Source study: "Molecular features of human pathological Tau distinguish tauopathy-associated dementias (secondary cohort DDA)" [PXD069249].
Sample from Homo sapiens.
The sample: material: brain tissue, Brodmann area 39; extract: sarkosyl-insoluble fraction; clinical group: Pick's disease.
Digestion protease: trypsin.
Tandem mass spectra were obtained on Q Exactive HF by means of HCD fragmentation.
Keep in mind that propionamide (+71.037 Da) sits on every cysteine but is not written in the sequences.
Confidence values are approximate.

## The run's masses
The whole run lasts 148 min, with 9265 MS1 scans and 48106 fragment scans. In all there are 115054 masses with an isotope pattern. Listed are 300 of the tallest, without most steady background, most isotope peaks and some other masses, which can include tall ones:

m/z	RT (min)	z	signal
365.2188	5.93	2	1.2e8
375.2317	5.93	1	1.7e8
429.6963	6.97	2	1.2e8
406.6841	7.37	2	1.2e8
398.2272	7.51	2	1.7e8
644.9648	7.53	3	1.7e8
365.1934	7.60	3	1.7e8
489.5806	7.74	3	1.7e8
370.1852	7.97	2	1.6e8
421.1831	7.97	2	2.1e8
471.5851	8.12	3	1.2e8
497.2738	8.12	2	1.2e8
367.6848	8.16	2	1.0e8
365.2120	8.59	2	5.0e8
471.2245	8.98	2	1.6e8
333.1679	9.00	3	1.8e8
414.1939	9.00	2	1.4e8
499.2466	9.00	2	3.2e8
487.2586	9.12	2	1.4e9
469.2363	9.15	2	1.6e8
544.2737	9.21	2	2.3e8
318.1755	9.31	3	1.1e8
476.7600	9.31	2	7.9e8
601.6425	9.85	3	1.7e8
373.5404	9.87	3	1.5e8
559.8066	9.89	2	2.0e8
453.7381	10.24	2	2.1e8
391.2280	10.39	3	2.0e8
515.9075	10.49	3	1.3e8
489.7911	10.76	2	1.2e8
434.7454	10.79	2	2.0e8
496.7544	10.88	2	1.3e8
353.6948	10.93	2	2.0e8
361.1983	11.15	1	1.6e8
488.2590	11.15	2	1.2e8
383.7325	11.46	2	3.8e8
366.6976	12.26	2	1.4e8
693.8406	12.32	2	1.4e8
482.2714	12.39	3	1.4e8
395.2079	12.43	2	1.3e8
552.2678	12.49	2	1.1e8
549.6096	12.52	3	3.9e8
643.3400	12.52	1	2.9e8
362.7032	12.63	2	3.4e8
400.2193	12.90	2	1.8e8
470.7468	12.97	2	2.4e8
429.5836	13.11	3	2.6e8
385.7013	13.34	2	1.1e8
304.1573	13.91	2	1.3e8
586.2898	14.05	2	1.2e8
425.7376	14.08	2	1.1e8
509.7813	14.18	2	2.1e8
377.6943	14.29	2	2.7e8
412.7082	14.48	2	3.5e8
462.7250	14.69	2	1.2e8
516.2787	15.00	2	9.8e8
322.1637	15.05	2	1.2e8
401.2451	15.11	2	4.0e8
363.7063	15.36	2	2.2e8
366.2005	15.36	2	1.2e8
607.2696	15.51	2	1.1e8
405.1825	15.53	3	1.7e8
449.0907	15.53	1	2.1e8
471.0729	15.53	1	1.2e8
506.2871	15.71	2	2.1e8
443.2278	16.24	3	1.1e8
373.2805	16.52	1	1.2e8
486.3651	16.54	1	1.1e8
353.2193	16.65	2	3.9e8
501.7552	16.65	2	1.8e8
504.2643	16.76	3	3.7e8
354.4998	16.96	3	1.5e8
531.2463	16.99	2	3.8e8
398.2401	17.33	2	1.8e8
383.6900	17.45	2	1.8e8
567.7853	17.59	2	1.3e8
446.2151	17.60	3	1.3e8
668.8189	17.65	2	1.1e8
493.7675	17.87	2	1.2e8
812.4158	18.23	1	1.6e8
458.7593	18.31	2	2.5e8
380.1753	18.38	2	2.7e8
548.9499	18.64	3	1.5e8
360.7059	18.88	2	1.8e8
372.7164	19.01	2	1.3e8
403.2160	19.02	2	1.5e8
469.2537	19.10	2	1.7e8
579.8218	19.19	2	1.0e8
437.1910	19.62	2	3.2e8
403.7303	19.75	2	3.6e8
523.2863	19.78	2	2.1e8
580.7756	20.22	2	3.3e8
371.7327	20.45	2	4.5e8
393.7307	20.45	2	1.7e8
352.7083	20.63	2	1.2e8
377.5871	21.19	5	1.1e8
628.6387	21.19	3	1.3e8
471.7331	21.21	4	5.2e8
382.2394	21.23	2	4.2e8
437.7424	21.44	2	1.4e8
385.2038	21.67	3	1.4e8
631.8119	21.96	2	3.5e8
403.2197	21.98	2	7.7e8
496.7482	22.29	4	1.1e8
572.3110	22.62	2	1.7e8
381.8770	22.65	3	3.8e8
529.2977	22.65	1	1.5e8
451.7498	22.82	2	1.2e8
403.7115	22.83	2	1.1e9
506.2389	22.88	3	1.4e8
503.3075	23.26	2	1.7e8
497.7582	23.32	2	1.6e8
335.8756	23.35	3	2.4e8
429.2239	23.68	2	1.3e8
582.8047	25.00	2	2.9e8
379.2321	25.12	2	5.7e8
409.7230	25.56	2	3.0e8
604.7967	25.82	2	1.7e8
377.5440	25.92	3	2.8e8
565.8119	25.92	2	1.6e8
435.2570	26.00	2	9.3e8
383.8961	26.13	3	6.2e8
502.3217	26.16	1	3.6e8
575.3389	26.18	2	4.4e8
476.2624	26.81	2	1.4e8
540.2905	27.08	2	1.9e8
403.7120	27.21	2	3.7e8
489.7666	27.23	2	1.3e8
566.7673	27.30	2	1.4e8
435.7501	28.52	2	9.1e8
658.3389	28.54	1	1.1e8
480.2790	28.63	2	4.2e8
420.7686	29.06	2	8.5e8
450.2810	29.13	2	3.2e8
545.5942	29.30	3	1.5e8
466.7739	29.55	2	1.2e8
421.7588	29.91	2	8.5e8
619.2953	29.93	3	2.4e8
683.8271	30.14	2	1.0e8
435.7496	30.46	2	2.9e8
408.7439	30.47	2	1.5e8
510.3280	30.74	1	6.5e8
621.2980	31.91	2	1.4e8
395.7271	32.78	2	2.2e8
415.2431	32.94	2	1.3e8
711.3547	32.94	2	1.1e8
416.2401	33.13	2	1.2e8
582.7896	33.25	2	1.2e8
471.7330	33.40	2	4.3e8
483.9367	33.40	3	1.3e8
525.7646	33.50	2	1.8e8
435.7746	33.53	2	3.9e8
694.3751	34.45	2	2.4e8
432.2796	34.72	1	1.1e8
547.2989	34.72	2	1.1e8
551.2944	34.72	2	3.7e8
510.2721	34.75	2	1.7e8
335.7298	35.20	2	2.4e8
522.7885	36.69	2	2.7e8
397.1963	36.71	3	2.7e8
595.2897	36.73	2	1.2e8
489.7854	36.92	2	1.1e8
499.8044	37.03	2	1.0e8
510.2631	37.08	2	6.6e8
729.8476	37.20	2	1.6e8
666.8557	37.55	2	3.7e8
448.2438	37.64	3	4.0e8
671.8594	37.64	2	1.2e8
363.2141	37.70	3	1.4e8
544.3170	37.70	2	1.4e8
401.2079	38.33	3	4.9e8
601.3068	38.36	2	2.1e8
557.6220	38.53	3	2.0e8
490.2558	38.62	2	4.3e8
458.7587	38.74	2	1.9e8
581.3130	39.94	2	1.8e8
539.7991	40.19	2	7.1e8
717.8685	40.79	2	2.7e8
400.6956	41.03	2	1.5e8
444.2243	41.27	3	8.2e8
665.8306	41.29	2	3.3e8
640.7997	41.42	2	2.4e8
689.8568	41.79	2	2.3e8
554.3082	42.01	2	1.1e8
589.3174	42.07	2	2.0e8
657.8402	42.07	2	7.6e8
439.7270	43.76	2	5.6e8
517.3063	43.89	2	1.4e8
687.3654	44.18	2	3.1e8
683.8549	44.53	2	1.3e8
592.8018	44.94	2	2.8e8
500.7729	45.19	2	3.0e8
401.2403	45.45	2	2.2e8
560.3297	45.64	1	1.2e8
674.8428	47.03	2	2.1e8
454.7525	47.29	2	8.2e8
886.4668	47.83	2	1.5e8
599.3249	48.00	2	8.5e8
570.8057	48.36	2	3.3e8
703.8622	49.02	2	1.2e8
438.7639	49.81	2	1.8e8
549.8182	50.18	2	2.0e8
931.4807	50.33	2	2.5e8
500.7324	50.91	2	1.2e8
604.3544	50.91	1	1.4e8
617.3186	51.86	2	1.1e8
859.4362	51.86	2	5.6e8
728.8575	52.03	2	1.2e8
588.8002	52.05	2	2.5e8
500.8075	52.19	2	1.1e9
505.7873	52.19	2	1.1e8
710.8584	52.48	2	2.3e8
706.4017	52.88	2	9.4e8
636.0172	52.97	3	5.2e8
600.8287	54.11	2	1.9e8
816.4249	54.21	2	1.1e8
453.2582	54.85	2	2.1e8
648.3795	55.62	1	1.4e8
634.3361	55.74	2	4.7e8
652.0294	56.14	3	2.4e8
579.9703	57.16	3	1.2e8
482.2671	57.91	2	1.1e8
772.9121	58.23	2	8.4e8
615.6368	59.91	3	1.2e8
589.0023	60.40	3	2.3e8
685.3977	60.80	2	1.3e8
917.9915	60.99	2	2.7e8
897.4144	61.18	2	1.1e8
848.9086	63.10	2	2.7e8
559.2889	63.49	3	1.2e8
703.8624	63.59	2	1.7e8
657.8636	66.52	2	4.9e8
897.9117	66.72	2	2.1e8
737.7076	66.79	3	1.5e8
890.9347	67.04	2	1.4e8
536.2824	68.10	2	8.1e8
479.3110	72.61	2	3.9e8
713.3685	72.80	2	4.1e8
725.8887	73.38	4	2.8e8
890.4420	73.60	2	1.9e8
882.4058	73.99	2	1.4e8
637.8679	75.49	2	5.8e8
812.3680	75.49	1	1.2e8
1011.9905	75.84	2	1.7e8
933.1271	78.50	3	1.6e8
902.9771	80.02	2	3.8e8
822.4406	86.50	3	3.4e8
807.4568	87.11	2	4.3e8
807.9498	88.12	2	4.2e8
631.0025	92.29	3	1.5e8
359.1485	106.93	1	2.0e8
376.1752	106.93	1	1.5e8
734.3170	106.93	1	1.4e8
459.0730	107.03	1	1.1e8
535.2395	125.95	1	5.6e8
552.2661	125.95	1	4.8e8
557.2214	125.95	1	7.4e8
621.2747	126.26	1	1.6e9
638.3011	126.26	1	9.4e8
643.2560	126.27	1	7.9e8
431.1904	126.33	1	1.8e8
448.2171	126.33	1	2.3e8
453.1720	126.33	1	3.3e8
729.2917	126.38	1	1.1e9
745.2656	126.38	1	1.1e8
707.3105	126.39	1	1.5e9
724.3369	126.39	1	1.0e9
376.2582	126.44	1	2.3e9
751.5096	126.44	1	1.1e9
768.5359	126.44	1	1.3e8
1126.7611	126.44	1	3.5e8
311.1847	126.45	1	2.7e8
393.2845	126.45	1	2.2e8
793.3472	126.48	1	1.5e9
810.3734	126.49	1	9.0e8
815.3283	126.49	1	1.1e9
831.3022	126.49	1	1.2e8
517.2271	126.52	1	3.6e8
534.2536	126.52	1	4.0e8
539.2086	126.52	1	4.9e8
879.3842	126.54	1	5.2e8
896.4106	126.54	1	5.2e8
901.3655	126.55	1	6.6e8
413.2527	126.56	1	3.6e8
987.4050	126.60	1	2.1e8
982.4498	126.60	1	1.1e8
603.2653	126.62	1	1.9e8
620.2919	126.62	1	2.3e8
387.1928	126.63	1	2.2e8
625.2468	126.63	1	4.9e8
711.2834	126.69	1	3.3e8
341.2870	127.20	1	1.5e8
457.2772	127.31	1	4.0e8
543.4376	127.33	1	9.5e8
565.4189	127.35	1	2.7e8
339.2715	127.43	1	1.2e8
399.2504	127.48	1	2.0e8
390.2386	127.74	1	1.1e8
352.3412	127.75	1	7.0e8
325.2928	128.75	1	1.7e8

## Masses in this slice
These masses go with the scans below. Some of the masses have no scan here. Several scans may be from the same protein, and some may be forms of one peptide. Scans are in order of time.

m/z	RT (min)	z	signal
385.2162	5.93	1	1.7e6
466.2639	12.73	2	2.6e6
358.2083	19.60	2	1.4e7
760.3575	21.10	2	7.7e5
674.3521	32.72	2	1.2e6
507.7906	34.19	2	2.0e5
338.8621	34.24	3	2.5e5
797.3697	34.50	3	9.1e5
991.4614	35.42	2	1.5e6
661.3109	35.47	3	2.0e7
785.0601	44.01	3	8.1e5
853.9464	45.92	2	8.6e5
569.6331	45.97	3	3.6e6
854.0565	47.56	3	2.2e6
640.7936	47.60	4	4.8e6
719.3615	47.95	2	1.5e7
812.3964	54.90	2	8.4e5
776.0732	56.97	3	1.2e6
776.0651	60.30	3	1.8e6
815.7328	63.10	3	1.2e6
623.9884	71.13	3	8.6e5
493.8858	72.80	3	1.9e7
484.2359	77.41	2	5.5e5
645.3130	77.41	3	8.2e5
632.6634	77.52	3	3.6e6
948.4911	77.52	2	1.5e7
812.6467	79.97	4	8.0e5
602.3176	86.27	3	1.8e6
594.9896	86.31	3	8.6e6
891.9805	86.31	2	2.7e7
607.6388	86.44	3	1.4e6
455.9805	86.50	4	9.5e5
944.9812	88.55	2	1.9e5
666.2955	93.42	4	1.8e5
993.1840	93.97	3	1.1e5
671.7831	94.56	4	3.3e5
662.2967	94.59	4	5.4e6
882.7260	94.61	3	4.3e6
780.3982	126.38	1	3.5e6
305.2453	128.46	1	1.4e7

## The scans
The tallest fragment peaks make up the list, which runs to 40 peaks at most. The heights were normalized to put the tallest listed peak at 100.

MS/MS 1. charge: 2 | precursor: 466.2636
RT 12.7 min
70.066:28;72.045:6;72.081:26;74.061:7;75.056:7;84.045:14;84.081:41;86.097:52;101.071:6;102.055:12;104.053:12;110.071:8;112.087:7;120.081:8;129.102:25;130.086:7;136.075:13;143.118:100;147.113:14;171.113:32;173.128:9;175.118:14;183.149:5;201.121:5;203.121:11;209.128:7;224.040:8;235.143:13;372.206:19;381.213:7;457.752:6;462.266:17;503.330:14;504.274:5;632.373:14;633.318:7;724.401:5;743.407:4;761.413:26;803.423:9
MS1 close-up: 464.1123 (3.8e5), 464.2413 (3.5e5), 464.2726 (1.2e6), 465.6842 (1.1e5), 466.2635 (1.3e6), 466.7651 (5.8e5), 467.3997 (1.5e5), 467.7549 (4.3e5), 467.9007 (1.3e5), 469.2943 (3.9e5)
Call: GIEESLRK (prob. 0.80) or another sequence or form (prob. 0.20)
Ions assigned: y1+ = 147.113 | y4+ = 503.330 | y5+ = 632.373 | y6+ = 761.413 | y6++ = 381.213 | b2+ = 171.113 | y1-H2O+ = 129.102 | y1-NH3+ = 130.086 | y6-H2O+ = 743.407 | y6-H2O++ = 372.206 | a2+ = 143.118 | p-NH3++ = 457.752 | internal SL-CO = 173.128 | internal SL = 201.121 | imm. E-H2O = 84.045 | imm. K-NH3 = 84.081 | imm. L/I = 86.097 | imm. E = 102.055 | imm. R-NH3 = 112.087

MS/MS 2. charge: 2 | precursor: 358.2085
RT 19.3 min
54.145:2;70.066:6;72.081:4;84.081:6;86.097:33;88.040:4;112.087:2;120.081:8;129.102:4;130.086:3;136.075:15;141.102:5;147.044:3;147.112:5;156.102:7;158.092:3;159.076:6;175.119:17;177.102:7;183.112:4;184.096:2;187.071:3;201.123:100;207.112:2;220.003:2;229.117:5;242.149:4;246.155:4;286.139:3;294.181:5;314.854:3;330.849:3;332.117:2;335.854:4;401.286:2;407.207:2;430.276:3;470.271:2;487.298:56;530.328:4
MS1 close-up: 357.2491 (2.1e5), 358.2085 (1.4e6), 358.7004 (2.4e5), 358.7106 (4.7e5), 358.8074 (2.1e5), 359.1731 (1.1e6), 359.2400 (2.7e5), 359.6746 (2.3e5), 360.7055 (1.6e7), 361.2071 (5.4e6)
Call: DIGAIAR (prob. 0.80) or another sequence or form (prob. 0.20)
From: Dihydropyrimidinase-related protein 5 (DPYSL5, Q9BPU6) (or a close relative), if the peptide is right
Ions assigned: y1+ = 175.119 | y2+ = 246.155 | y4+ = 430.276 | y5+ = 487.298 | b2+ = 229.117 | b3+ = 286.139 | y1-NH3+ = 158.092 | y5-NH3+ = 470.271 | a1+ = 88.040 | a2+ = 201.123 | internal IGA = 242.149 | imm. L/I = 86.097 | imm. R-NH3 = 112.087

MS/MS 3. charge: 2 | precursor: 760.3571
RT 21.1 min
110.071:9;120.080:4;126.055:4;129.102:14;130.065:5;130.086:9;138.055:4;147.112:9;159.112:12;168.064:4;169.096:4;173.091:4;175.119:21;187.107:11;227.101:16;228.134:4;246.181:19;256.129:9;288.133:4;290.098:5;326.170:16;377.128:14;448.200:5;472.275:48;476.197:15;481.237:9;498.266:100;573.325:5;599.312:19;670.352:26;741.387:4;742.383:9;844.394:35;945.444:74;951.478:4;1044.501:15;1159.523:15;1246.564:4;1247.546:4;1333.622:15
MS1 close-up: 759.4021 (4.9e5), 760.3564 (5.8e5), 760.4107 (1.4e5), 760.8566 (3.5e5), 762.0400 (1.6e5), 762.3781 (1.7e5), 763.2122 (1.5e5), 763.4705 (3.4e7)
Call: VSSSDVTCATPPER (prob. 0.99)
From: Reticulon-4 receptor-like 2 (RTN4RL2, Q86UN3)
Ions assigned: y1+ = 175.119 | y4+ = 498.266 | y5+ = 599.312 | y6+ = 670.352 | y7+ = 844.394 | y8+ = 945.444 | y9+ = 1044.501 | y11+ = 1246.564 | b2+ = 187.107 | b5+ = 476.197 | y4-NH3+ = 481.237 | b2-H2O+ = 169.096 | b3-H2O+ = 256.129 | a2+ = 159.112 | a5+ = 448.200 | internal AT = 173.091 | internal PE = 227.101 | internal SSD = 290.098 | internal SSSD = 377.128

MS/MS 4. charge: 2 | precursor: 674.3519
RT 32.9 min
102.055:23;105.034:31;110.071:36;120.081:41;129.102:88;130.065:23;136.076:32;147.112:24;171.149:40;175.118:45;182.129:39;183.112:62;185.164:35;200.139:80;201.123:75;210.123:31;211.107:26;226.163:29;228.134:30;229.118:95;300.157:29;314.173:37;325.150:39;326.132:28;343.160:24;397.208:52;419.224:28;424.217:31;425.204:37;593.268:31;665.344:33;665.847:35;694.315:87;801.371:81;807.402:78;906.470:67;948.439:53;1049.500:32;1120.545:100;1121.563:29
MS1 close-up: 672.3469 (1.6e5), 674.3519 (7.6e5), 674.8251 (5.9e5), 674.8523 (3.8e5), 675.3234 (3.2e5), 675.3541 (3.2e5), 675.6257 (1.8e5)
Call: QVDVVITCTGNK (prob. 0.99)
From: S-adenosylhomocysteine hydrolase-like protein 1 (AHCYL1, O43865)
Ions assigned: y1+ = 147.112 | y4+ = 419.224 | y5+ = 593.268 | y6+ = 694.315 | y7+ = 807.402 | y8+ = 906.470 | b2+ = 228.134 | b3+ = 343.160 | y1-H2O+ = 129.102 | b2-H2O+ = 210.123 | b2-NH3+ = 211.107 | b3-H2O+ = 325.150 | b3-NH3+ = 326.132 | b4-H2O+ = 424.217 | b4-NH3+ = 425.204 | a2+ = 200.139 | p-H2O++ = 665.344 | internal VDV = 314.173 | p-H2O++ isotope = 665.847

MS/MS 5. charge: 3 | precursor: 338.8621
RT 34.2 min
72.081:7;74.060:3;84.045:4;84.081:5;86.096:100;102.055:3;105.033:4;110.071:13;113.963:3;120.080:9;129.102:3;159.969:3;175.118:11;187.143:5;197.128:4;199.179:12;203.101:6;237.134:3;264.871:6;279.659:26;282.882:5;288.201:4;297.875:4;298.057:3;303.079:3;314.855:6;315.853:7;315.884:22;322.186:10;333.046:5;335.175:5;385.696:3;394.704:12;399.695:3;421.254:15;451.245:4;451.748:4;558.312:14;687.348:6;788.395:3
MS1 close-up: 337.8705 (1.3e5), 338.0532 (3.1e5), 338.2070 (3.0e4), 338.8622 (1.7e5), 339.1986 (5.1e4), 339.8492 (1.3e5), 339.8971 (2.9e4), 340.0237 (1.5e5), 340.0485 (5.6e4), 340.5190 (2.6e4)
Call: LLTEHVFR (prob. 0.99)
From: Reticulon-4 receptor-like 2 (RTN4RL2, Q86UN3)
Ions assigned: y1+ = 175.118 | y2+ = 322.186 | y3+ = 421.254 | y4+ = 558.312 | y4++ = 279.659 | y5+ = 687.348 | y6+ = 788.395 | y6++ = 394.704 | y7++ = 451.245 | y5-H2O++ = 335.175 | y6-H2O++ = 385.696 | a2+ = 199.179 | internal HV = 237.134 | imm. V = 72.081 | imm. T = 74.060 | imm. E-H2O = 84.045 | imm. L/I = 86.096 | imm. E = 102.055 | imm. H = 110.071 | imm. F = 120.080 | y7++ isotope = 451.748

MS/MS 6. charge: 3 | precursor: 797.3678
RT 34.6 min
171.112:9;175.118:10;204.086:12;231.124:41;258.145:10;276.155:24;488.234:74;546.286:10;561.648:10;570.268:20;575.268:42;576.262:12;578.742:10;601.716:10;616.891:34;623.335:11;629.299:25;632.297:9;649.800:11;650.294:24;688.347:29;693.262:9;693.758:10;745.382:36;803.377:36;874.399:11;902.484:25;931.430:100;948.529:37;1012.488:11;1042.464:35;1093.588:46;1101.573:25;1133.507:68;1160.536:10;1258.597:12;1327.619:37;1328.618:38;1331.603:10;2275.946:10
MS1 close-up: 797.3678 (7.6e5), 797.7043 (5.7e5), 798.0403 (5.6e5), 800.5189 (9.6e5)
Call: LKETCVSGEDPTQGADLSPDEK (prob. 0.90)
From: A-kinase anchor protein 12 (AKAP12, Q02952)
Ions assigned: y2+ = 276.155 | y4+ = 488.234 | y5+ = 575.268 | y6+ = 688.347 | y7+ = 803.377 | y8+ = 874.399 | y9+ = 931.430 | y11+ = 1160.536 | y12++ = 629.299 | b6+ = 745.382 | b10+ = 1133.507 | b12+ = 1331.603 | y2-H2O+ = 258.145 | y10-NH3+ = 1042.464

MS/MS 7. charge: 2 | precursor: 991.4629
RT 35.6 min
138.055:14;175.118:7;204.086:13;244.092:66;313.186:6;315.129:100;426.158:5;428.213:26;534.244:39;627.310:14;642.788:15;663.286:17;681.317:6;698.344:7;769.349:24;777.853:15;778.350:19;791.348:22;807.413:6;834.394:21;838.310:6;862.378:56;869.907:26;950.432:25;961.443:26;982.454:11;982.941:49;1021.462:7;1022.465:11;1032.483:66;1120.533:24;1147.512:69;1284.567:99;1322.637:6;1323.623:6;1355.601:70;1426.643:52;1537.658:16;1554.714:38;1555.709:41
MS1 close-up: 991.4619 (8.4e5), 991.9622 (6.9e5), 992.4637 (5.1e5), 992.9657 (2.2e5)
Call: NEAIQAAHDAVAQEGQCR (prob. 0.99)
From: Ubiquitin carboxyl-terminal hydrolase isozyme L1 (UCHL1, P09936)
Ions assigned: y1+ = 175.118 | y4+ = 534.244 | y5+ = 663.286 | y6+ = 791.348 | y7+ = 862.378 | y8+ = 961.443 | y9+ = 1032.483 | y10+ = 1147.512 | y11+ = 1284.567 | y11++ = 642.788 | y12+ = 1355.601 | y13+ = 1426.643 | y14+ = 1554.714 | y14++ = 777.853 | y15++ = 834.394 | y16++ = 869.907 | b2+ = 244.092 | b3+ = 315.129 | b4+ = 428.213 | b6+ = 627.310 | b7+ = 698.344 | b9+ = 950.432 | b10+ = 1021.462 | b11+ = 1120.533 | y14-NH3+ = 1537.658 | y14-NH3++ = 769.349 | b7-NH3+ = 681.317 | p-H2O++ = 982.454 | p-NH3++ = 982.941 | internal AIQ = 313.186 | y14++ isotope = 778.350 | y14+ isotope = 1555.709

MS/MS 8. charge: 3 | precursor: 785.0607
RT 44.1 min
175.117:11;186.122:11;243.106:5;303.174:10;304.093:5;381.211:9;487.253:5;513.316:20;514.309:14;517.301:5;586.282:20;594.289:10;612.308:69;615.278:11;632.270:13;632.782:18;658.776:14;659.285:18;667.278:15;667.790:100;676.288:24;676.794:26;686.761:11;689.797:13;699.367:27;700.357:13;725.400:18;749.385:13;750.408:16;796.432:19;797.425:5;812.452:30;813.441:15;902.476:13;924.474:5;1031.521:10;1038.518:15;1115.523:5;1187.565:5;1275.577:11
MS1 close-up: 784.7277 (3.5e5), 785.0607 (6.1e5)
Call: KDDGGIIICEAQNQALPSGHSK picked at isotope +1 (prob. 0.90)
From: Cell adhesion molecule 4 (CADM4, Q8NFZ8)
Ions assigned: y6+ = 612.308 | y7+ = 725.400 | y8+ = 796.432 | y9+ = 924.474 | y10+ = 1038.518 | b6+ = 586.282 | b7+ = 699.367 | b8+ = 812.452 | b10+ = 1115.523 | y6-H2O+ = 594.289

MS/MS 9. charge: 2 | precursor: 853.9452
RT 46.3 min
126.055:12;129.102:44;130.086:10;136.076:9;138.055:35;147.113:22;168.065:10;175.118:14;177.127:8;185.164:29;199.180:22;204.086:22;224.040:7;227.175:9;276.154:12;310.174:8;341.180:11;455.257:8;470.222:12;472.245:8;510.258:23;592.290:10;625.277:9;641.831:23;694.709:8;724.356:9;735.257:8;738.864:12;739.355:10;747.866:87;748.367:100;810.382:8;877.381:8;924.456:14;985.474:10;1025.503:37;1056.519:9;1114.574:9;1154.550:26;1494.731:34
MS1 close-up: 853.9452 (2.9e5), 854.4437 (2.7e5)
Call: VLPDKETSLVDAYEK (prob. 0.99)
From: Dihydropyrimidinase-related protein 5 (DPYSL5, Q9BPU6)
Ions assigned: y1+ = 147.113 | y2+ = 276.154 | y4+ = 510.258 | y5+ = 625.277 | y6+ = 724.356 | y8+ = 924.456 | y9+ = 1025.503 | y10+ = 1154.550 | y11++ = 641.831 | y13+ = 1494.731 | y13++ = 747.866 | y1-H2O+ = 129.102 | y1-NH3+ = 130.086 | y13-H2O++ = 738.864 | y13-NH3++ = 739.355 | a2+ = 185.164 | internal PDK = 341.180 | internal PDKE = 470.222 | imm. Y = 136.076 | y13++ isotope = 748.367

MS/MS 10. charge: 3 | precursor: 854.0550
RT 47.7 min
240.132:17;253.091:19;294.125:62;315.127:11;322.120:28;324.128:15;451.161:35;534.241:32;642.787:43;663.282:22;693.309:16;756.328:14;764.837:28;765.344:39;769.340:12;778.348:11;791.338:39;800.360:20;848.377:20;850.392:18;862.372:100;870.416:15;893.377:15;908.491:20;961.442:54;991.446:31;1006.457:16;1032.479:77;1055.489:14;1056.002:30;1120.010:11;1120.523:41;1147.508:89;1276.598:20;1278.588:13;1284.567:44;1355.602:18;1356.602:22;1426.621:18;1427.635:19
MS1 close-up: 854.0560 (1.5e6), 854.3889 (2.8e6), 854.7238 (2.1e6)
Relative to scan 7, this peptide measures about 578.23 Da heavier. Shared peaks include that scan's y7+, y8+, y9+, y10+, y11+, y11++, y12+ and y13+. Shifted by that mass: scan 7's b3+ to 893.377 (b7+ here), b4+ to 1006.457 (b8+ here), b7+ to 1276.598 (b11+ here).
Call: CFEKNEAIQAAHDAVAQEGQCR (prob. 0.90)
From: Ubiquitin carboxyl-terminal hydrolase isozyme L1 (UCHL1, P09936)
Ions assigned: y4+ = 534.241 | y5+ = 663.282 | y6+ = 791.338 | y7+ = 862.372 | y8+ = 961.442 | y9+ = 1032.479 | y10+ = 1147.508 | y11+ = 1284.567 | y11++ = 642.787 | y12+ = 1355.602 | y13+ = 1426.621 | y18++ = 991.446 | y19++ = 1055.489 | y20++ = 1120.010 | b2+ = 322.120 | b3+ = 451.161 | b5+ = 693.309 | b7+ = 893.377 | b8+ = 1006.457 | b11+ = 1276.598 | b13++ = 764.837 | b14++ = 800.360 | y14-NH3++ = 769.340 | b13-NH3++ = 756.328 | a2+ = 294.125 | p-NH3+++ = 848.377 | internal HD = 253.091 | internal NEA = 315.127 | internal AHD = 324.128 | b13++ isotope = 765.344 | y12+ isotope = 1356.602 | y13+ isotope = 1427.635

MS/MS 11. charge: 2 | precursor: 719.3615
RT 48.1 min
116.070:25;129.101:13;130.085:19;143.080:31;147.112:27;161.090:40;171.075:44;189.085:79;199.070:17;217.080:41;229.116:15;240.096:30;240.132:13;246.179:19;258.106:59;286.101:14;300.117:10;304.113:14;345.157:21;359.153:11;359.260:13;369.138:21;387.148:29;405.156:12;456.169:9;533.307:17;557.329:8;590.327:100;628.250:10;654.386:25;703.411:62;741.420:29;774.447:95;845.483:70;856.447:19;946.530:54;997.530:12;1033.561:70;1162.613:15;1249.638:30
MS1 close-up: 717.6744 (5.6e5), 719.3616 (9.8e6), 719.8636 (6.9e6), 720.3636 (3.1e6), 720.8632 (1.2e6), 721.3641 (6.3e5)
Call: STSESTAALGCLVK (prob. 0.90)
From: Immunoglobulin heavy constant gamma 2 (IGHG2, P01859) (or a close relative)
Ions assigned: y1+ = 147.112 | y2+ = 246.179 | y3+ = 359.260 | y4+ = 533.307 | y5+ = 590.327 | y6+ = 703.411 | y7+ = 774.447 | y8+ = 845.483 | y9+ = 946.530 | y10+ = 1033.561 | y11+ = 1162.613 | y12+ = 1249.638 | b2+ = 189.085 | b4+ = 405.156 | y1-H2O+ = 129.101 | y1-NH3+ = 130.085 | b2-H2O+ = 171.075 | b3-H2O+ = 258.106 | b4-H2O+ = 387.148 | a2+ = 161.090 | internal AA = 143.080 | internal SE-H2O = 199.070 | internal SE = 217.080 | internal SES-H2O = 286.101 | internal SES = 304.113 | internal LGC = 345.157

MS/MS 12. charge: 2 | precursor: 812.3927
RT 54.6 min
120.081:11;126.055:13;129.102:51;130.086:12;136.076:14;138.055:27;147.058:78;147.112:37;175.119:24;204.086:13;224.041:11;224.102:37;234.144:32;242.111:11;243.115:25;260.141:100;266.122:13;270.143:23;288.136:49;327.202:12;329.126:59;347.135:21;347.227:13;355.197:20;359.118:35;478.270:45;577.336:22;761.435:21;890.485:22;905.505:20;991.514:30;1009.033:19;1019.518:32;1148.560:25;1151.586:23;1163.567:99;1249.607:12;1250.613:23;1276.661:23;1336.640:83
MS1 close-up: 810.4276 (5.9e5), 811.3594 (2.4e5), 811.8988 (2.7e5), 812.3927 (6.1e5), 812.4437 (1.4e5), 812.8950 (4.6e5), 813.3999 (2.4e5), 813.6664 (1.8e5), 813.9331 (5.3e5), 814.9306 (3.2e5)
Call: LCSTEEETAELLSK (prob. 0.99)
From: Inositol polyphosphate 1-phosphatase (INPP1, P49441)
Ions assigned: y1+ = 147.112 | y2+ = 234.144 | y3+ = 347.227 | y7+ = 761.435 | y8+ = 890.485 | y9+ = 1019.518 | y10+ = 1148.560 | y11+ = 1249.607 | y12+ = 1336.640 | b2+ = 288.136 | y1-H2O+ = 129.102 | y1-NH3+ = 130.086 | a2+ = 260.141

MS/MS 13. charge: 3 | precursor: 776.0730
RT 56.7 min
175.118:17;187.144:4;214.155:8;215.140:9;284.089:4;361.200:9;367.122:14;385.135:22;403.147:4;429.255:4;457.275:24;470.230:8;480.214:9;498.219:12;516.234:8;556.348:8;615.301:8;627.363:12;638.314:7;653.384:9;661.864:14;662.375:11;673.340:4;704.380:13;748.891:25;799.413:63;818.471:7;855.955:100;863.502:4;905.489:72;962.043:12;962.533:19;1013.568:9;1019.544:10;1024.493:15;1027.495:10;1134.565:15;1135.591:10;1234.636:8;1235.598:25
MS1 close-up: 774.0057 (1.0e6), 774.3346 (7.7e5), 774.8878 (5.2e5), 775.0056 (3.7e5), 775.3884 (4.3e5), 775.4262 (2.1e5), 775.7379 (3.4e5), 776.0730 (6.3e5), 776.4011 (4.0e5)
Call: EGDTLVLTCAVTGNPRPNQIR picked at isotope +1 (prob. 0.90)
From: Cell adhesion molecule 4 (CADM4, Q8NFZ8)
Ions assigned: y1+ = 175.118 | y5+ = 627.363 | y12++ = 661.864 | y13++ = 748.891 | y14++ = 799.413 | y15++ = 855.955 | y16++ = 905.489 | y17++ = 962.043 | b4+ = 403.147 | b5+ = 516.234 | b6+ = 615.301 | y7-NH3+ = 863.502 | y10-NH3+ = 1135.591 | b3-H2O+ = 284.089 | b4-H2O+ = 385.135 | b5-H2O+ = 498.219 | internal TL-CO = 187.144 | internal TL = 215.140

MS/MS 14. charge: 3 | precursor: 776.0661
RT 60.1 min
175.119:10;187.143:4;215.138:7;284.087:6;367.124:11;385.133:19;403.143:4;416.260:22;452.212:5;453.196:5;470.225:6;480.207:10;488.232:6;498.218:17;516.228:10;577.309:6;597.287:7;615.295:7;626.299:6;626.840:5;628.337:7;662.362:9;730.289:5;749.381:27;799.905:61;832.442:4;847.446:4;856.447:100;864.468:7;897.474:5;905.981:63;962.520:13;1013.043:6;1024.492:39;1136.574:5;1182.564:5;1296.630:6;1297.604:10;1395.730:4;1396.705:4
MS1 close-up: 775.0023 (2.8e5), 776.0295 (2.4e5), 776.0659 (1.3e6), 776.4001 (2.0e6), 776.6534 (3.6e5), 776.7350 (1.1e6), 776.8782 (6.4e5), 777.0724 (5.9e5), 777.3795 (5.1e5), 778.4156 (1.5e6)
Call: EGDTLVLTCAVTGNPRPN[Deamidated]QIR (prob. 0.98)
From: Cell adhesion molecule 4 (CADM4, Q8NFZ8)
Ions assigned: y1+ = 175.119 | y3+ = 416.260 | y5+ = 628.337 | y10++ = 577.309 | y11++ = 626.840 | y12++ = 662.362 | y13++ = 749.381 | y14++ = 799.905 | y15++ = 856.447 | y16++ = 905.981 | y17++ = 962.520 | y18++ = 1013.043 | b4+ = 403.143 | b5+ = 516.228 | b6+ = 615.295 | y7-NH3+ = 864.468 | y10-NH3+ = 1136.574 | y15-H2O++ = 847.446 | y16-NH3++ = 897.474 | b3-H2O+ = 284.087 | b4-H2O+ = 385.133 | b5-H2O+ = 498.218 | b6-H2O+ = 597.287 | a5+ = 488.232 | internal TL-CO = 187.143 | internal TL = 215.138

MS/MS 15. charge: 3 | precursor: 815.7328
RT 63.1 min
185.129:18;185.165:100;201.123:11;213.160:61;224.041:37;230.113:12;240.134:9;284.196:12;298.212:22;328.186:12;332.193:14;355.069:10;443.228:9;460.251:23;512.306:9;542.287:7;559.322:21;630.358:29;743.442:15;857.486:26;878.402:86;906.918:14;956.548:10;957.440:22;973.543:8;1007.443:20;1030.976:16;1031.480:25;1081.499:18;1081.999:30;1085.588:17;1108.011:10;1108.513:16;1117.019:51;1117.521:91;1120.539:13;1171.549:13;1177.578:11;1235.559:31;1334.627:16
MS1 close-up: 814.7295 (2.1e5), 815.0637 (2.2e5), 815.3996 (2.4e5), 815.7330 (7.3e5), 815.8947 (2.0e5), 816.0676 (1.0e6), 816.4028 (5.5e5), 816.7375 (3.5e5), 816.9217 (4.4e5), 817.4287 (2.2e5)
Call: VIAIN[Deamidated]VDDPDAANYNDINDVKR (prob. 0.50) or another sequence or form (prob. 0.50)
From: Inorganic pyrophosphatase (PPA1, Q15181), if the peptide is right
Ions assigned: y19++ = 1081.499 | y20++ = 1117.019 | b2+ = 213.160 | b3+ = 284.196 | b5+ = 512.306 | y20-H2O++ = 1108.011 | y20-NH3++ = 1108.513 | b12-H2O+ = 1177.578 | a2+ = 185.165 | internal IAI = 298.212 | internal IN[Deamidated]V = 328.186 | y19++ isotope = 1081.999 | y20++ isotope = 1117.521

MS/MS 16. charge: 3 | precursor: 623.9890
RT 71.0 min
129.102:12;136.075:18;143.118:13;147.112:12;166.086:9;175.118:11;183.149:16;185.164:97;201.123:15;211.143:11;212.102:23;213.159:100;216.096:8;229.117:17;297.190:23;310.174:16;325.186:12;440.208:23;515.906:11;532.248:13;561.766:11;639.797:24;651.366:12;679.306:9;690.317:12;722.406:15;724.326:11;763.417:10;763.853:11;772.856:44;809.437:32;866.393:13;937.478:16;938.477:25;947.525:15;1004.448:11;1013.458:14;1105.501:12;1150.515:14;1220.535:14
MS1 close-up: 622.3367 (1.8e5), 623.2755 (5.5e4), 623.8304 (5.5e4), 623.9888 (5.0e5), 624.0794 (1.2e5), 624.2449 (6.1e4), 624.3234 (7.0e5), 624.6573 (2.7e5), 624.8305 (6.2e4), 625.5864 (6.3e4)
Call: LVIPGGIDTSTHFHQTF (prob. 0.99)
From: Dihydropyrimidinase-related protein 5 (DPYSL5, Q9BPU6)
Ions assigned: y1+ = 166.086 | y4+ = 532.248 | y5+ = 679.306 | y8+ = 1004.448 | y9+ = 1105.501 | y10+ = 1220.535 | y13++ = 724.326 | y14++ = 772.856 | b2+ = 213.159 | y14-H2O++ = 763.853 | a2+ = 185.164 | internal IP-CO = 183.149 | internal ID-CO = 201.123 | internal IP = 211.143 | internal PGG = 212.102 | internal ID = 229.117 | internal IPGG = 325.186

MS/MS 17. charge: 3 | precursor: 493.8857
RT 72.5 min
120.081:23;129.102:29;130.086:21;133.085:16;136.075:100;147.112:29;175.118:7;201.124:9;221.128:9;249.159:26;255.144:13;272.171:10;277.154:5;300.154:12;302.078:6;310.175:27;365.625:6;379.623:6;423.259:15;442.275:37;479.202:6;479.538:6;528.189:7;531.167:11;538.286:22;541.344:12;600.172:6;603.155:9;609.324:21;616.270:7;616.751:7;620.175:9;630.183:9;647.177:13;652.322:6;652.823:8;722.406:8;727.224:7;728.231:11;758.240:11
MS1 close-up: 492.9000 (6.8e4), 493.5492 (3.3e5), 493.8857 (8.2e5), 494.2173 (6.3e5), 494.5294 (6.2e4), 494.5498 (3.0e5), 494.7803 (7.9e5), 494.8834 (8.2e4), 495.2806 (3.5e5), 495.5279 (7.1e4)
Call: TFNMDEYVGLPR with a potassium ion in place of a proton (+37.956 Da) (unlocalised) (prob. 0.90)
From: Glucosamine-6-phosphate deaminase 1 (GNPDA1, P46926) (or a close relative)
Ions assigned: y1+ = 175.118 | y2+ = 272.171 | y4+ = 442.275 | y5+ = 541.344 | y2-NH3+ = 255.144 | a2+ = 221.128 | imm. F = 120.081 | imm. Y = 136.075

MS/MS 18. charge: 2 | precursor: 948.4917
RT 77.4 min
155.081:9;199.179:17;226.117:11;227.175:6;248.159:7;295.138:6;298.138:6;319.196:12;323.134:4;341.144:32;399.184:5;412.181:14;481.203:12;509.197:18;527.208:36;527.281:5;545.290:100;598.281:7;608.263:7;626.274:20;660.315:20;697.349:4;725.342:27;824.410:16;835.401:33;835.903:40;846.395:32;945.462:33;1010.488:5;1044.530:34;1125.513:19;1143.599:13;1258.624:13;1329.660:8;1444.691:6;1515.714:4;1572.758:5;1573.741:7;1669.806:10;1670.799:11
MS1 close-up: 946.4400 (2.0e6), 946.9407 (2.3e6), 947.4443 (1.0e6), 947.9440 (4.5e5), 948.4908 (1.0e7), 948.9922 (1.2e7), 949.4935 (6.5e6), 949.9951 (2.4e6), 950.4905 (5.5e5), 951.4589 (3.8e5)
Call: IIPGADADVVVWDPEATK (prob. 0.99)
From: Dihydropyrimidinase-related protein 5 (DPYSL5, Q9BPU6)
Ions assigned: y2+ = 248.159 | y3+ = 319.196 | y5+ = 545.290 | y6+ = 660.315 | y7+ = 846.395 | y8+ = 945.462 | y9+ = 1044.530 | y10+ = 1143.599 | y11+ = 1258.624 | y12+ = 1329.660 | y13+ = 1444.691 | y14+ = 1515.714 | y15+ = 1572.758 | y16+ = 1669.806 | y16++ = 835.401 | b2+ = 227.175 | y5-H2O+ = 527.281 | a2+ = 199.179 | internal PG = 155.081 | internal PGA = 226.117 | internal PEA = 298.138 | internal PGAD = 341.144 | internal PEAT = 399.184 | internal PGADA = 412.181 | internal PGADAD = 527.208 | y16++ isotope = 835.903 | y16+ isotope = 1670.799

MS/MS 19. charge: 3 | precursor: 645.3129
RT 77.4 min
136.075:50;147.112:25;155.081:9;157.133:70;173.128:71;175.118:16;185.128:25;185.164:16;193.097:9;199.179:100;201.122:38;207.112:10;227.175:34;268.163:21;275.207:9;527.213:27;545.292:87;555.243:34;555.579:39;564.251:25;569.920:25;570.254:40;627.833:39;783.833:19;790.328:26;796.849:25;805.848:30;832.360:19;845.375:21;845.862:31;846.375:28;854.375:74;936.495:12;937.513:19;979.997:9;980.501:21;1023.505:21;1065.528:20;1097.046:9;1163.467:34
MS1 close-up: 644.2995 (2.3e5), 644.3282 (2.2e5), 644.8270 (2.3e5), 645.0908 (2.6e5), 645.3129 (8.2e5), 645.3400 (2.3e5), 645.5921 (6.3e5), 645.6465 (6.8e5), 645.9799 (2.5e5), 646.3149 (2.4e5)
Call: IIPGADADVVVWDPEATK plus a calcium ion in place of two protons (+37.947 Da), site not determined (prob. 0.30) or another sequence or form (prob. 0.70)
From: Dihydropyrimidinase-related protein 5 (DPYSL5, Q9BPU6), if the peptide is right
Ions assigned: y1+ = 147.112 | y5+ = 545.292 | y15++ = 805.848 | y16++ = 854.375 | y16+++ = 569.920 | b2+ = 227.175 | y15-H2O++ = 796.849 | y16-H2O++ = 845.375 | y16-NH3++ = 845.862 | a2+ = 199.179 | internal IPG = 268.163 | y16+++ isotope = 570.254

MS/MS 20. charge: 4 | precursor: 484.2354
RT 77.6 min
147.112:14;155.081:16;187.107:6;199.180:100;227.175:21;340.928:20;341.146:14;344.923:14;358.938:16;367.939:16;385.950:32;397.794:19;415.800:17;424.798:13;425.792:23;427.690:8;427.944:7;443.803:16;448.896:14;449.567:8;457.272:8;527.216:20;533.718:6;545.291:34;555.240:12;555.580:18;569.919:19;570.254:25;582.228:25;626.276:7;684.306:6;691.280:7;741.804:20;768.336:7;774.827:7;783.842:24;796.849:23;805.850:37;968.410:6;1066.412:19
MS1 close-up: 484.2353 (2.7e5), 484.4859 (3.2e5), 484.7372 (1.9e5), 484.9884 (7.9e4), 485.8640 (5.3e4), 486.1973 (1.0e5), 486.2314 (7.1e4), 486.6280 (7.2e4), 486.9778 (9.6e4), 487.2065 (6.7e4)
Call: unidentified

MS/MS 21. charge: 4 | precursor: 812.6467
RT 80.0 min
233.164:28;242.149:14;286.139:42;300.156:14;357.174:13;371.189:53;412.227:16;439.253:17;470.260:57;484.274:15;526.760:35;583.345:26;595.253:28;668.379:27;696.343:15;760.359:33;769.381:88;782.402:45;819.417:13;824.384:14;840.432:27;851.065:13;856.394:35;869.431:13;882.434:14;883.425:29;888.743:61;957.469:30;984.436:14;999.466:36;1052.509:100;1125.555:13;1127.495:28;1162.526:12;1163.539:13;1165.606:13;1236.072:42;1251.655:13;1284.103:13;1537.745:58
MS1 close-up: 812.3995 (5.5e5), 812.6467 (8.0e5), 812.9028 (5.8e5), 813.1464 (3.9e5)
Call: AIVDALPPPCESACTVPTDVDKWFHHQK picked at isotope +1 (prob. 0.90)
From: Inorganic pyrophosphatase (PPA1, Q15181)
Ions assigned: y3+ = 412.227 | y6+ = 882.434 | y8+ = 1125.555 | y12+ = 1537.745 | y12++ = 769.381 | y14++ = 869.431 | y21++ = 1284.103 | y21+++ = 856.394 | y22+++ = 888.743 | b5+ = 470.260 | b6+ = 583.345 | internal VDA = 286.139 | internal DAL = 300.156 | internal PPPCE = 595.253

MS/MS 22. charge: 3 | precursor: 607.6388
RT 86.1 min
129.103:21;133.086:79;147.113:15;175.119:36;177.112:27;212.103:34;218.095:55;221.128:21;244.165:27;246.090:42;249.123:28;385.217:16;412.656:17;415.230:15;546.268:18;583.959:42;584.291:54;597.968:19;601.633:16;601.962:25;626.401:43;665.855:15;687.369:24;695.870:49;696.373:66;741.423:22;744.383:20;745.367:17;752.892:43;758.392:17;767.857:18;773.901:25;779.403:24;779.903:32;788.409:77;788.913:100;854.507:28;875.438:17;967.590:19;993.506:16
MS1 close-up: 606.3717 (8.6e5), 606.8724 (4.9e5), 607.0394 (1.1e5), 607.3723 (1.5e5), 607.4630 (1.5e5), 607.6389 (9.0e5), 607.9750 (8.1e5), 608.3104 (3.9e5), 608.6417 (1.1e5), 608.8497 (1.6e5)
Call: ACANPAAGSVILLENLR + a calcium ion in place of two protons (+37.947 Da) (site open) (prob. 0.40) or another sequence or form (prob. 0.60)
From: Phosphoglycerate kinase 1 (PGK1, P00558), if the peptide is right
Ions assigned: y1+ = 175.119 | y13++ = 695.870 | y14++ = 752.892 | y15++ = 788.409 | y16++ = 875.438 | y16+++ = 583.959 | b2+ = 246.090 | y3-NH3+ = 385.217 | y14-NH3++ = 744.383 | y15-H2O++ = 779.403 | y15-NH3++ = 779.903 | a2+ = 218.095 | p-H2O+++ = 601.633 | p-NH3+++ = 601.962 | y16+++ isotope = 584.291 | y13++ isotope = 696.373 | y15++ isotope = 788.913

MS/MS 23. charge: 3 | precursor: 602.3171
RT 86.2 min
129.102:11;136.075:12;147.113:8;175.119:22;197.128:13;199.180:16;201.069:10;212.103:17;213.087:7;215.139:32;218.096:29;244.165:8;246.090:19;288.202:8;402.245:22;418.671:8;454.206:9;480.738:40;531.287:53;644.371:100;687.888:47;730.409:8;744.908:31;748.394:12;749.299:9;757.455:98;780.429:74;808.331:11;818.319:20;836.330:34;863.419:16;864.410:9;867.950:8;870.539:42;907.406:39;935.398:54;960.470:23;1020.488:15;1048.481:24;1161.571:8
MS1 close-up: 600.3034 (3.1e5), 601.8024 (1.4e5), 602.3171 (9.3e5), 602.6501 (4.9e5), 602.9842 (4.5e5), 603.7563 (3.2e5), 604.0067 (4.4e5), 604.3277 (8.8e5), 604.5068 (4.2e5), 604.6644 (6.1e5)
Call: unknown

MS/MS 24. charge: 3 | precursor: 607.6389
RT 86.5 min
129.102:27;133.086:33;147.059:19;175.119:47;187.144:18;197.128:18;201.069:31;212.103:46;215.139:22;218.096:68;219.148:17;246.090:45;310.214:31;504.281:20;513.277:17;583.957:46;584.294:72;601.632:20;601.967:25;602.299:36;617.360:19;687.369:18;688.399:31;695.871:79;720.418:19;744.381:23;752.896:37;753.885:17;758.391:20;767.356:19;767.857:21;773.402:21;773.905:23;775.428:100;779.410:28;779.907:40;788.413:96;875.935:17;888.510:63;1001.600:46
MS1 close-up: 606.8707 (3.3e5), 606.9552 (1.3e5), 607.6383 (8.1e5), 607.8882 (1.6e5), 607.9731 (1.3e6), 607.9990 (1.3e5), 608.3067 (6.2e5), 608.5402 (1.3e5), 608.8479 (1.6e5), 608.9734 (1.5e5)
Call: ACANPAAGSVILLENLR with a calcium ion in place of two protons (+37.947 Da); the site is not settled (prob. 0.25) or another sequence or form (prob. 0.75)
From: Phosphoglycerate kinase 1 (PGK1, P00558), if the peptide is right
Ions assigned: y1+ = 175.119 | y8++ = 504.281 | y13++ = 695.871 | y14++ = 752.896 | y15++ = 788.413 | y16+++ = 583.957 | b2+ = 246.090 | y14-NH3++ = 744.381 | y15-H2O++ = 779.410 | a2+ = 218.096 | p-H2O+++ = 601.632 | p-NH3+++ = 601.967 | y16+++ isotope = 584.294 | p-NH3+++ isotope = 602.299 | y15-H2O++ isotope = 779.907

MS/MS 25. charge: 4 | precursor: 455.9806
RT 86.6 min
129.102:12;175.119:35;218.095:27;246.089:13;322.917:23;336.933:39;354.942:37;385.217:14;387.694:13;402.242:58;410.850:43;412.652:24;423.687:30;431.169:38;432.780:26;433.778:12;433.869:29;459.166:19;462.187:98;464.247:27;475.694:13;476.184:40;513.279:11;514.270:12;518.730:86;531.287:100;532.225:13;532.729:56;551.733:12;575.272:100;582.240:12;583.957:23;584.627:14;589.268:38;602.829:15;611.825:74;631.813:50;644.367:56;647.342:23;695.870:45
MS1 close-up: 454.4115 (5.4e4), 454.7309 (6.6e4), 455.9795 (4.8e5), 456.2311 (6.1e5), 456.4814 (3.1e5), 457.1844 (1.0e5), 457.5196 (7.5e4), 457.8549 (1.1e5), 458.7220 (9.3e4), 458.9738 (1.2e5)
Call: unassigned

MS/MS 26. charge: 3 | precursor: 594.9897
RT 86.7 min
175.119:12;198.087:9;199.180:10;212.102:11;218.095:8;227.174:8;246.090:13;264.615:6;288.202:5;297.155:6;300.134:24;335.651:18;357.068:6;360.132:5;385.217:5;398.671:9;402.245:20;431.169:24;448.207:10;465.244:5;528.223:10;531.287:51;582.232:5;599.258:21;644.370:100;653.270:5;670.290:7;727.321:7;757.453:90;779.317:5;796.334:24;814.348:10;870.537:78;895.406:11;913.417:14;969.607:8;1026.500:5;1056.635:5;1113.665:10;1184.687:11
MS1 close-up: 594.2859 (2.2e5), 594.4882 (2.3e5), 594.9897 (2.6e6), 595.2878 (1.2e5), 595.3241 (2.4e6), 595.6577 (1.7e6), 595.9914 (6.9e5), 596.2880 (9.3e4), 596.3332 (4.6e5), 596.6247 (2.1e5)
Call: ACANPAAGSVILLENLR (prob. 0.99)
From: Phosphoglycerate kinase 1 (PGK1, P00558)
Ions assigned: y1+ = 175.119 | y2+ = 288.202 | y3+ = 402.245 | y4+ = 531.287 | y5+ = 644.370 | y6+ = 757.453 | y7+ = 870.537 | y8+ = 969.607 | y9+ = 1056.635 | y10+ = 1113.665 | y11+ = 1184.687 | b2+ = 246.090 | b4+ = 431.169 | b5+ = 528.223 | b6+ = 599.258 | b7+ = 670.290 | b8+ = 727.321 | b9+ = 814.348 | b10+ = 913.417 | b11+ = 1026.500 | y3-NH3+ = 385.217 | b6-NH3+ = 582.232 | b7-NH3+ = 653.270 | b9-H2O+ = 796.334 | b10-H2O+ = 895.406 | a2+ = 218.095 | internal IL-CO = 199.180 | internal NP = 212.102 | internal IL = 227.174 | internal PAAG = 297.155 | internal CAN = 360.132

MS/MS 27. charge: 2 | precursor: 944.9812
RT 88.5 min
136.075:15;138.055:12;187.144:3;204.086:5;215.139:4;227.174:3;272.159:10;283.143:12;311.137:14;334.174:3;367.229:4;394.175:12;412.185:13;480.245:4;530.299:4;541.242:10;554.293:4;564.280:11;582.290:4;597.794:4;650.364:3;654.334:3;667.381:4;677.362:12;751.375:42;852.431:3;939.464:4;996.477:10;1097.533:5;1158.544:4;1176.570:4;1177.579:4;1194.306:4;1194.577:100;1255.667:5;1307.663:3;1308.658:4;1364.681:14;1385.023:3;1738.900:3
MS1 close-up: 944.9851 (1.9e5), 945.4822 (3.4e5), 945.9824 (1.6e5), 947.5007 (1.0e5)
Call: YFTLGLPTGSTPLGCYK (prob. 0.99)
From: Glucosamine-6-phosphate deaminase 1 (GNPDA1, P46926) (or a close relative)
Ions assigned: y4+ = 541.242 | y5+ = 654.334 | y6+ = 751.375 | y7+ = 852.431 | y8+ = 939.464 | y9+ = 996.477 | y10+ = 1097.533 | y11+ = 1194.577 | y11++ = 597.794 | y12+ = 1307.663 | y13+ = 1364.681 | b2+ = 311.137 | b3+ = 412.185 | b5+ = 582.290 | y11-H2O+ = 1176.570 | b3-H2O+ = 394.175 | b5-H2O+ = 564.280 | b6-H2O+ = 677.362 | a2+ = 283.143 | a5+ = 554.293 | internal TL-CO = 187.144 | internal TL = 215.139 | internal TLG = 272.159 | imm. Y = 136.075 | y11-H2O+ isotope = 1177.579 | y12+ isotope = 1308.658

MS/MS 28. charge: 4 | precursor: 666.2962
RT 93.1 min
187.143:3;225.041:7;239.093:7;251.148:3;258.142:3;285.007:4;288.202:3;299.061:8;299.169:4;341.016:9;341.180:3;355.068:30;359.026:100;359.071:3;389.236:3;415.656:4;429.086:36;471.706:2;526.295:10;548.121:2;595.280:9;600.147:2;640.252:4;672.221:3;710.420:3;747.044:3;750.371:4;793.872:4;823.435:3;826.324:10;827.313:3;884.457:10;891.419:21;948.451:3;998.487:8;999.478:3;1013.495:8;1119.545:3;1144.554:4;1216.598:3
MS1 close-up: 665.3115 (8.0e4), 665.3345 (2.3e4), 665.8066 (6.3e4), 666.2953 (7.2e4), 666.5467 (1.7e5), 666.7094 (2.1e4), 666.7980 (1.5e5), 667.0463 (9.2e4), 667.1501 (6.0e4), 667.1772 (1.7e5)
Call: KPDCDDW[Oxidation]ESGLNAMECALHLEK (prob. 0.50) or KPDCDDWESGLNAM[Oxidation]ECALHLEK (prob. 0.40)
The peaks do not settle the modification site.
From: Ferritin heavy chain (FTH1, P02794)
Ions assigned, assuming the first: y3+ = 389.236 | y4+ = 526.295 | y6+ = 710.420 | y7+ = 884.457 | y8+ = 1013.495 | y9+ = 1144.554 | y13++ = 750.371 | y14++ = 793.872 | b3+ = 341.180 | y2-H2O+ = 258.142

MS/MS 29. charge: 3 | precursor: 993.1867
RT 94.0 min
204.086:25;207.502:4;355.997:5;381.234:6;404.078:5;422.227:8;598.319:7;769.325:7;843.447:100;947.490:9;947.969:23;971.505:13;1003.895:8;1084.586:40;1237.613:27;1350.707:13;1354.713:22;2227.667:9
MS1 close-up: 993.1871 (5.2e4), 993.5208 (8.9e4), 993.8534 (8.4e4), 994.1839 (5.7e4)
Call: DVNLRPEQLGDICVGNVLQPGAGAIMAR (prob. 0.90)
From: 3-ketoacyl-CoA thiolase, peroxisomal (ACAA1, P09110)
Ions assigned: y9+ = 843.447 | y9++ = 422.227 | y10+ = 971.505 | y11+ = 1084.586 | y14+ = 1354.713 | b5+ = 598.319 | b11+ = 1237.613 | b12+ = 1350.707 | y19-H2O++ = 947.969

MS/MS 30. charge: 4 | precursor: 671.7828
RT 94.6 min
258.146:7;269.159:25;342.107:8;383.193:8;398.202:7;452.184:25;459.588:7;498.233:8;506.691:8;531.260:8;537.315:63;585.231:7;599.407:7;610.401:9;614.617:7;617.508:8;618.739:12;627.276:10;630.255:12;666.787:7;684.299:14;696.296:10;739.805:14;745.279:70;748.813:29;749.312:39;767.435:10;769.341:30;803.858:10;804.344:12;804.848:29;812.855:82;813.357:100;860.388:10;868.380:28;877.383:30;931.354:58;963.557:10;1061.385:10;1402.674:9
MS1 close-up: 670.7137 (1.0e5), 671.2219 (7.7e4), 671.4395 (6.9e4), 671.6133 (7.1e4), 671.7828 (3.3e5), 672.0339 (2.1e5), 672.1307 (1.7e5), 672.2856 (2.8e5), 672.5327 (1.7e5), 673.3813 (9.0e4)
Call: KPDCDDWESGLNAMECALHLEK with a calcium ion in place of two protons (+37.947 Da) (unlocalised) (prob. 0.40) or another sequence or form (prob. 0.60)
From: Ferritin heavy chain (FTH1, P02794), if the peptide is right
Ions assigned: y10++ = 627.276 | y11++ = 684.299 | y13++ = 769.341 | y14++ = 812.855 | y15++ = 877.383 | b5+ = 630.255 | b6+ = 745.279 | b7+ = 931.354 | y2-H2O+ = 258.146 | y14-H2O++ = 803.858 | y14-NH3++ = 804.344 | y15-H2O++ = 868.380 | y14++ isotope = 813.357

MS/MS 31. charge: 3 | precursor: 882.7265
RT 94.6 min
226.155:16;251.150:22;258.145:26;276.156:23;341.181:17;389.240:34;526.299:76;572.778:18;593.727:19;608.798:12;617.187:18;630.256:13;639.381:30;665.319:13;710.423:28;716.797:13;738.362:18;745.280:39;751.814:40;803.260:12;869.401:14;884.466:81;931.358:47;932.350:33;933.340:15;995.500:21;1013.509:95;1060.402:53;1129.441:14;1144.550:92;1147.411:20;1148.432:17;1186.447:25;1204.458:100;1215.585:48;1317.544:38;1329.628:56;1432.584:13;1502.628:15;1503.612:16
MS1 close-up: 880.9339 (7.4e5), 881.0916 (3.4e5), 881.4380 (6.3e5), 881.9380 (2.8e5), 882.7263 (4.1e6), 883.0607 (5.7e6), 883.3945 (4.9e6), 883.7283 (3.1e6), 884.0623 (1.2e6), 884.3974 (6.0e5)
Call: KPDCDDWESGLNAMECALHLEK (prob. 0.99)
From: Ferritin heavy chain (FTH1, P02794)
Ions assigned: y2+ = 276.156 | y3+ = 389.240 | y4+ = 526.299 | y5+ = 639.381 | y6+ = 710.423 | y7+ = 884.466 | y8+ = 1013.509 | y9+ = 1144.550 | y9++ = 572.778 | y10+ = 1215.585 | y11+ = 1329.628 | y11++ = 665.319 | b2+ = 226.155 | b3+ = 341.181 | b5+ = 630.256 | b6+ = 745.280 | b7+ = 931.358 | b8+ = 1060.402 | b10+ = 1204.458 | b11+ = 1317.544 | b13+ = 1502.628 | b13++ = 751.814 | y2-H2O+ = 258.145 | y8-H2O+ = 995.500 | b10-H2O+ = 1186.447 | b10-H2O++ = 593.727 | internal LH = 251.150 | internal PDCDD = 617.187

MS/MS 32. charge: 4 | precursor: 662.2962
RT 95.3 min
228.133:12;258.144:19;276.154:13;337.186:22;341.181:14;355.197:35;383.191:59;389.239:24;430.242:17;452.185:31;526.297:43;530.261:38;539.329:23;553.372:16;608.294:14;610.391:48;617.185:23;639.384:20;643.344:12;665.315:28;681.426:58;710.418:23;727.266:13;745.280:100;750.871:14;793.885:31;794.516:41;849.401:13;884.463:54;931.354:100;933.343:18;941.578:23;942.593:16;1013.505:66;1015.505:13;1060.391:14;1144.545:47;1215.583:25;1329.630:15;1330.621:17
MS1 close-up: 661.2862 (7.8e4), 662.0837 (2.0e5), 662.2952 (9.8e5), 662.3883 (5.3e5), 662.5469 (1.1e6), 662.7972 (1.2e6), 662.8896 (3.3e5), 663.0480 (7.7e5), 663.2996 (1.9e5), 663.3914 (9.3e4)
The same neutral mass as scan 31, in a different charge state. Shared peaks include scan 31's y5+, y6+, y7+, y8+, y9+, y10+, y11+ and y11++.
Call: KPDCDDWESGLNAMECALHLEK (prob. 0.99)
From: Ferritin heavy chain (FTH1, P02794)
Ions assigned: y2+ = 276.154 | y3+ = 389.239 | y4+ = 526.297 | y5+ = 639.384 | y6+ = 710.418 | y7+ = 884.463 | y8+ = 1013.505 | y9+ = 1144.545 | y10+ = 1215.583 | y10++ = 608.294 | y11+ = 1329.630 | y11++ = 665.315 | y14++ = 793.885 | b3+ = 341.181 | b6+ = 745.280 | b7+ = 931.354 | y2-H2O+ = 258.144 | y15-H2O++ = 849.401 | b6-H2O+ = 727.266 | internal LN = 228.133 | internal PDCDD = 617.185 | y11+ isotope = 1330.621

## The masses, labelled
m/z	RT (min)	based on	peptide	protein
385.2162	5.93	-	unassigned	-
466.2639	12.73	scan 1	GIEESLRK (uncertain)	-
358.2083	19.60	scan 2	DIGAIAR (uncertain)	DPYSL5 (or a close relative), if the peptide is right
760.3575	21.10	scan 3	VSSSDVTCATPPER	RTN4RL2
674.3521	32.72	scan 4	QVDVVITCTGNK	AHCYL1
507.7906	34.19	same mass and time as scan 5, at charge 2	LLTEHVFR	RTN4RL2
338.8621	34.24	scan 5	LLTEHVFR	RTN4RL2
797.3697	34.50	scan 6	LKETCVSGEDPTQGADLSPDEK	AKAP12
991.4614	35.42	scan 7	NEAIQAAHDAVAQEGQCR	UCHL1
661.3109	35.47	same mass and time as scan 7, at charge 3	NEAIQAAHDAVAQEGQCR	UCHL1
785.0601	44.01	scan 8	KDDGGIIICEAQNQALPSGHSK picked at isotope +1	CADM4
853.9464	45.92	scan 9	VLPDKETSLVDAYEK	DPYSL5
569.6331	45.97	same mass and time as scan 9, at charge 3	VLPDKETSLVDAYEK	DPYSL5
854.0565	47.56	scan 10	CFEKNEAIQAAHDAVAQEGQCR	UCHL1
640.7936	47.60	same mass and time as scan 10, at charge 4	CFEKNEAIQAAHDAVAQEGQCR	UCHL1
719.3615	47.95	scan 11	STSESTAALGCLVK	IGHG2 (or a close relative)
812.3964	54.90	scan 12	LCSTEEETAELLSK	INPP1
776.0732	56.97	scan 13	EGDTLVLTCAVTGNPRPNQIR picked at isotope +1	CADM4
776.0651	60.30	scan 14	EGDTLVLTCAVTGNPRPN[Deamidated]QIR	CADM4
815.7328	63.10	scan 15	VIAIN[Deamidated]VDDPDAANYNDINDVKR (uncertain)	PPA1, if the peptide is right
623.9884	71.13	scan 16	LVIPGGIDTSTHFHQTF	DPYSL5
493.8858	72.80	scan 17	TFNMDEYVGLPR + a potassium ion in place of a proton (+37.956 Da) (site open)	GNPDA1 (or a close relative)
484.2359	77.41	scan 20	unassigned	-
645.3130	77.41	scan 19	IIPGADADVVVWDPEATK and a calcium ion in place of two protons (+37.947 Da), position not fixed by the fragments (only a guess)	DPYSL5, if the peptide is right
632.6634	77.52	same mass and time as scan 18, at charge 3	IIPGADADVVVWDPEATK	DPYSL5
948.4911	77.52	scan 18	IIPGADADVVVWDPEATK	DPYSL5
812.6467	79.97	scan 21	AIVDALPPPCESACTVPTDVDKWFHHQK picked at isotope +1	PPA1
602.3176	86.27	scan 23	unassigned	-
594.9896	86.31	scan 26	ACANPAAGSVILLENLR	PGK1
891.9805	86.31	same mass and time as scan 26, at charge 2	ACANPAAGSVILLENLR	PGK1
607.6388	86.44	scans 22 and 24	ACANPAAGSVILLENLR plus a calcium ion in place of two protons (+37.947 Da), site not determined (only a guess)	PGK1, if the peptide is right
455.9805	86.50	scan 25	unassigned	-
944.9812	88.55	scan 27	YFTLGLPTGSTPLGCYK	GNPDA1 (or a close relative)
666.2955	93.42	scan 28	KPDCDDW[Oxidation]ESGLNAMECALHLEK (site uncertain)	FTH1
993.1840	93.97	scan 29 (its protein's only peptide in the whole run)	DVNLRPEQLGDICVGNVLQPGAGAIMAR	ACAA1 (rests on one peptide)
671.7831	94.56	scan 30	KPDCDDWESGLNAMECALHLEK with a calcium ion in place of two protons (+37.947 Da) (unlocalised) (only a guess)	FTH1, if the peptide is right
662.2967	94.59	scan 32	KPDCDDWESGLNAMECALHLEK	FTH1
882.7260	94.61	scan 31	KPDCDDWESGLNAMECALHLEK	FTH1
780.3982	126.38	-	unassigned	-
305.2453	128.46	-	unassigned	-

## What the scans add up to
- Scans 3 and 5: 2 peptides of Reticulon-4 receptor-like 2 (RTN4RL2, Q86UN3). These scans cover residues 193-200 and 281-294 of its 420 residues.
- Scans 7 and 10: 2 peptides of Ubiquitin carboxyl-terminal hydrolase isozyme L1 (UCHL1, P09936). These scans cover residues 132-153 of its 223 residues.
- Scans 8, 13 and 14: 2 peptides of Cell adhesion molecule 4 (CADM4, Q8NFZ8). These scans cover residues 191-212 and 237-257 of its 388 residues.
- Scans 9, 16 and 18: 3 peptides of Dihydropyrimidinase-related protein 5 (DPYSL5, Q9BPU6). These scans cover residues 57-73, 101-115 and 394-411 of its 564 residues. Scans 2 and 19 may belong here too.
- Scans 17 and 27: 2 peptides of Glucosamine-6-phosphate deaminase 1 (GNPDA1, P46926). These scans cover residues 34-50 and 68-79 of its 289 residues. Each could also come from a close relative.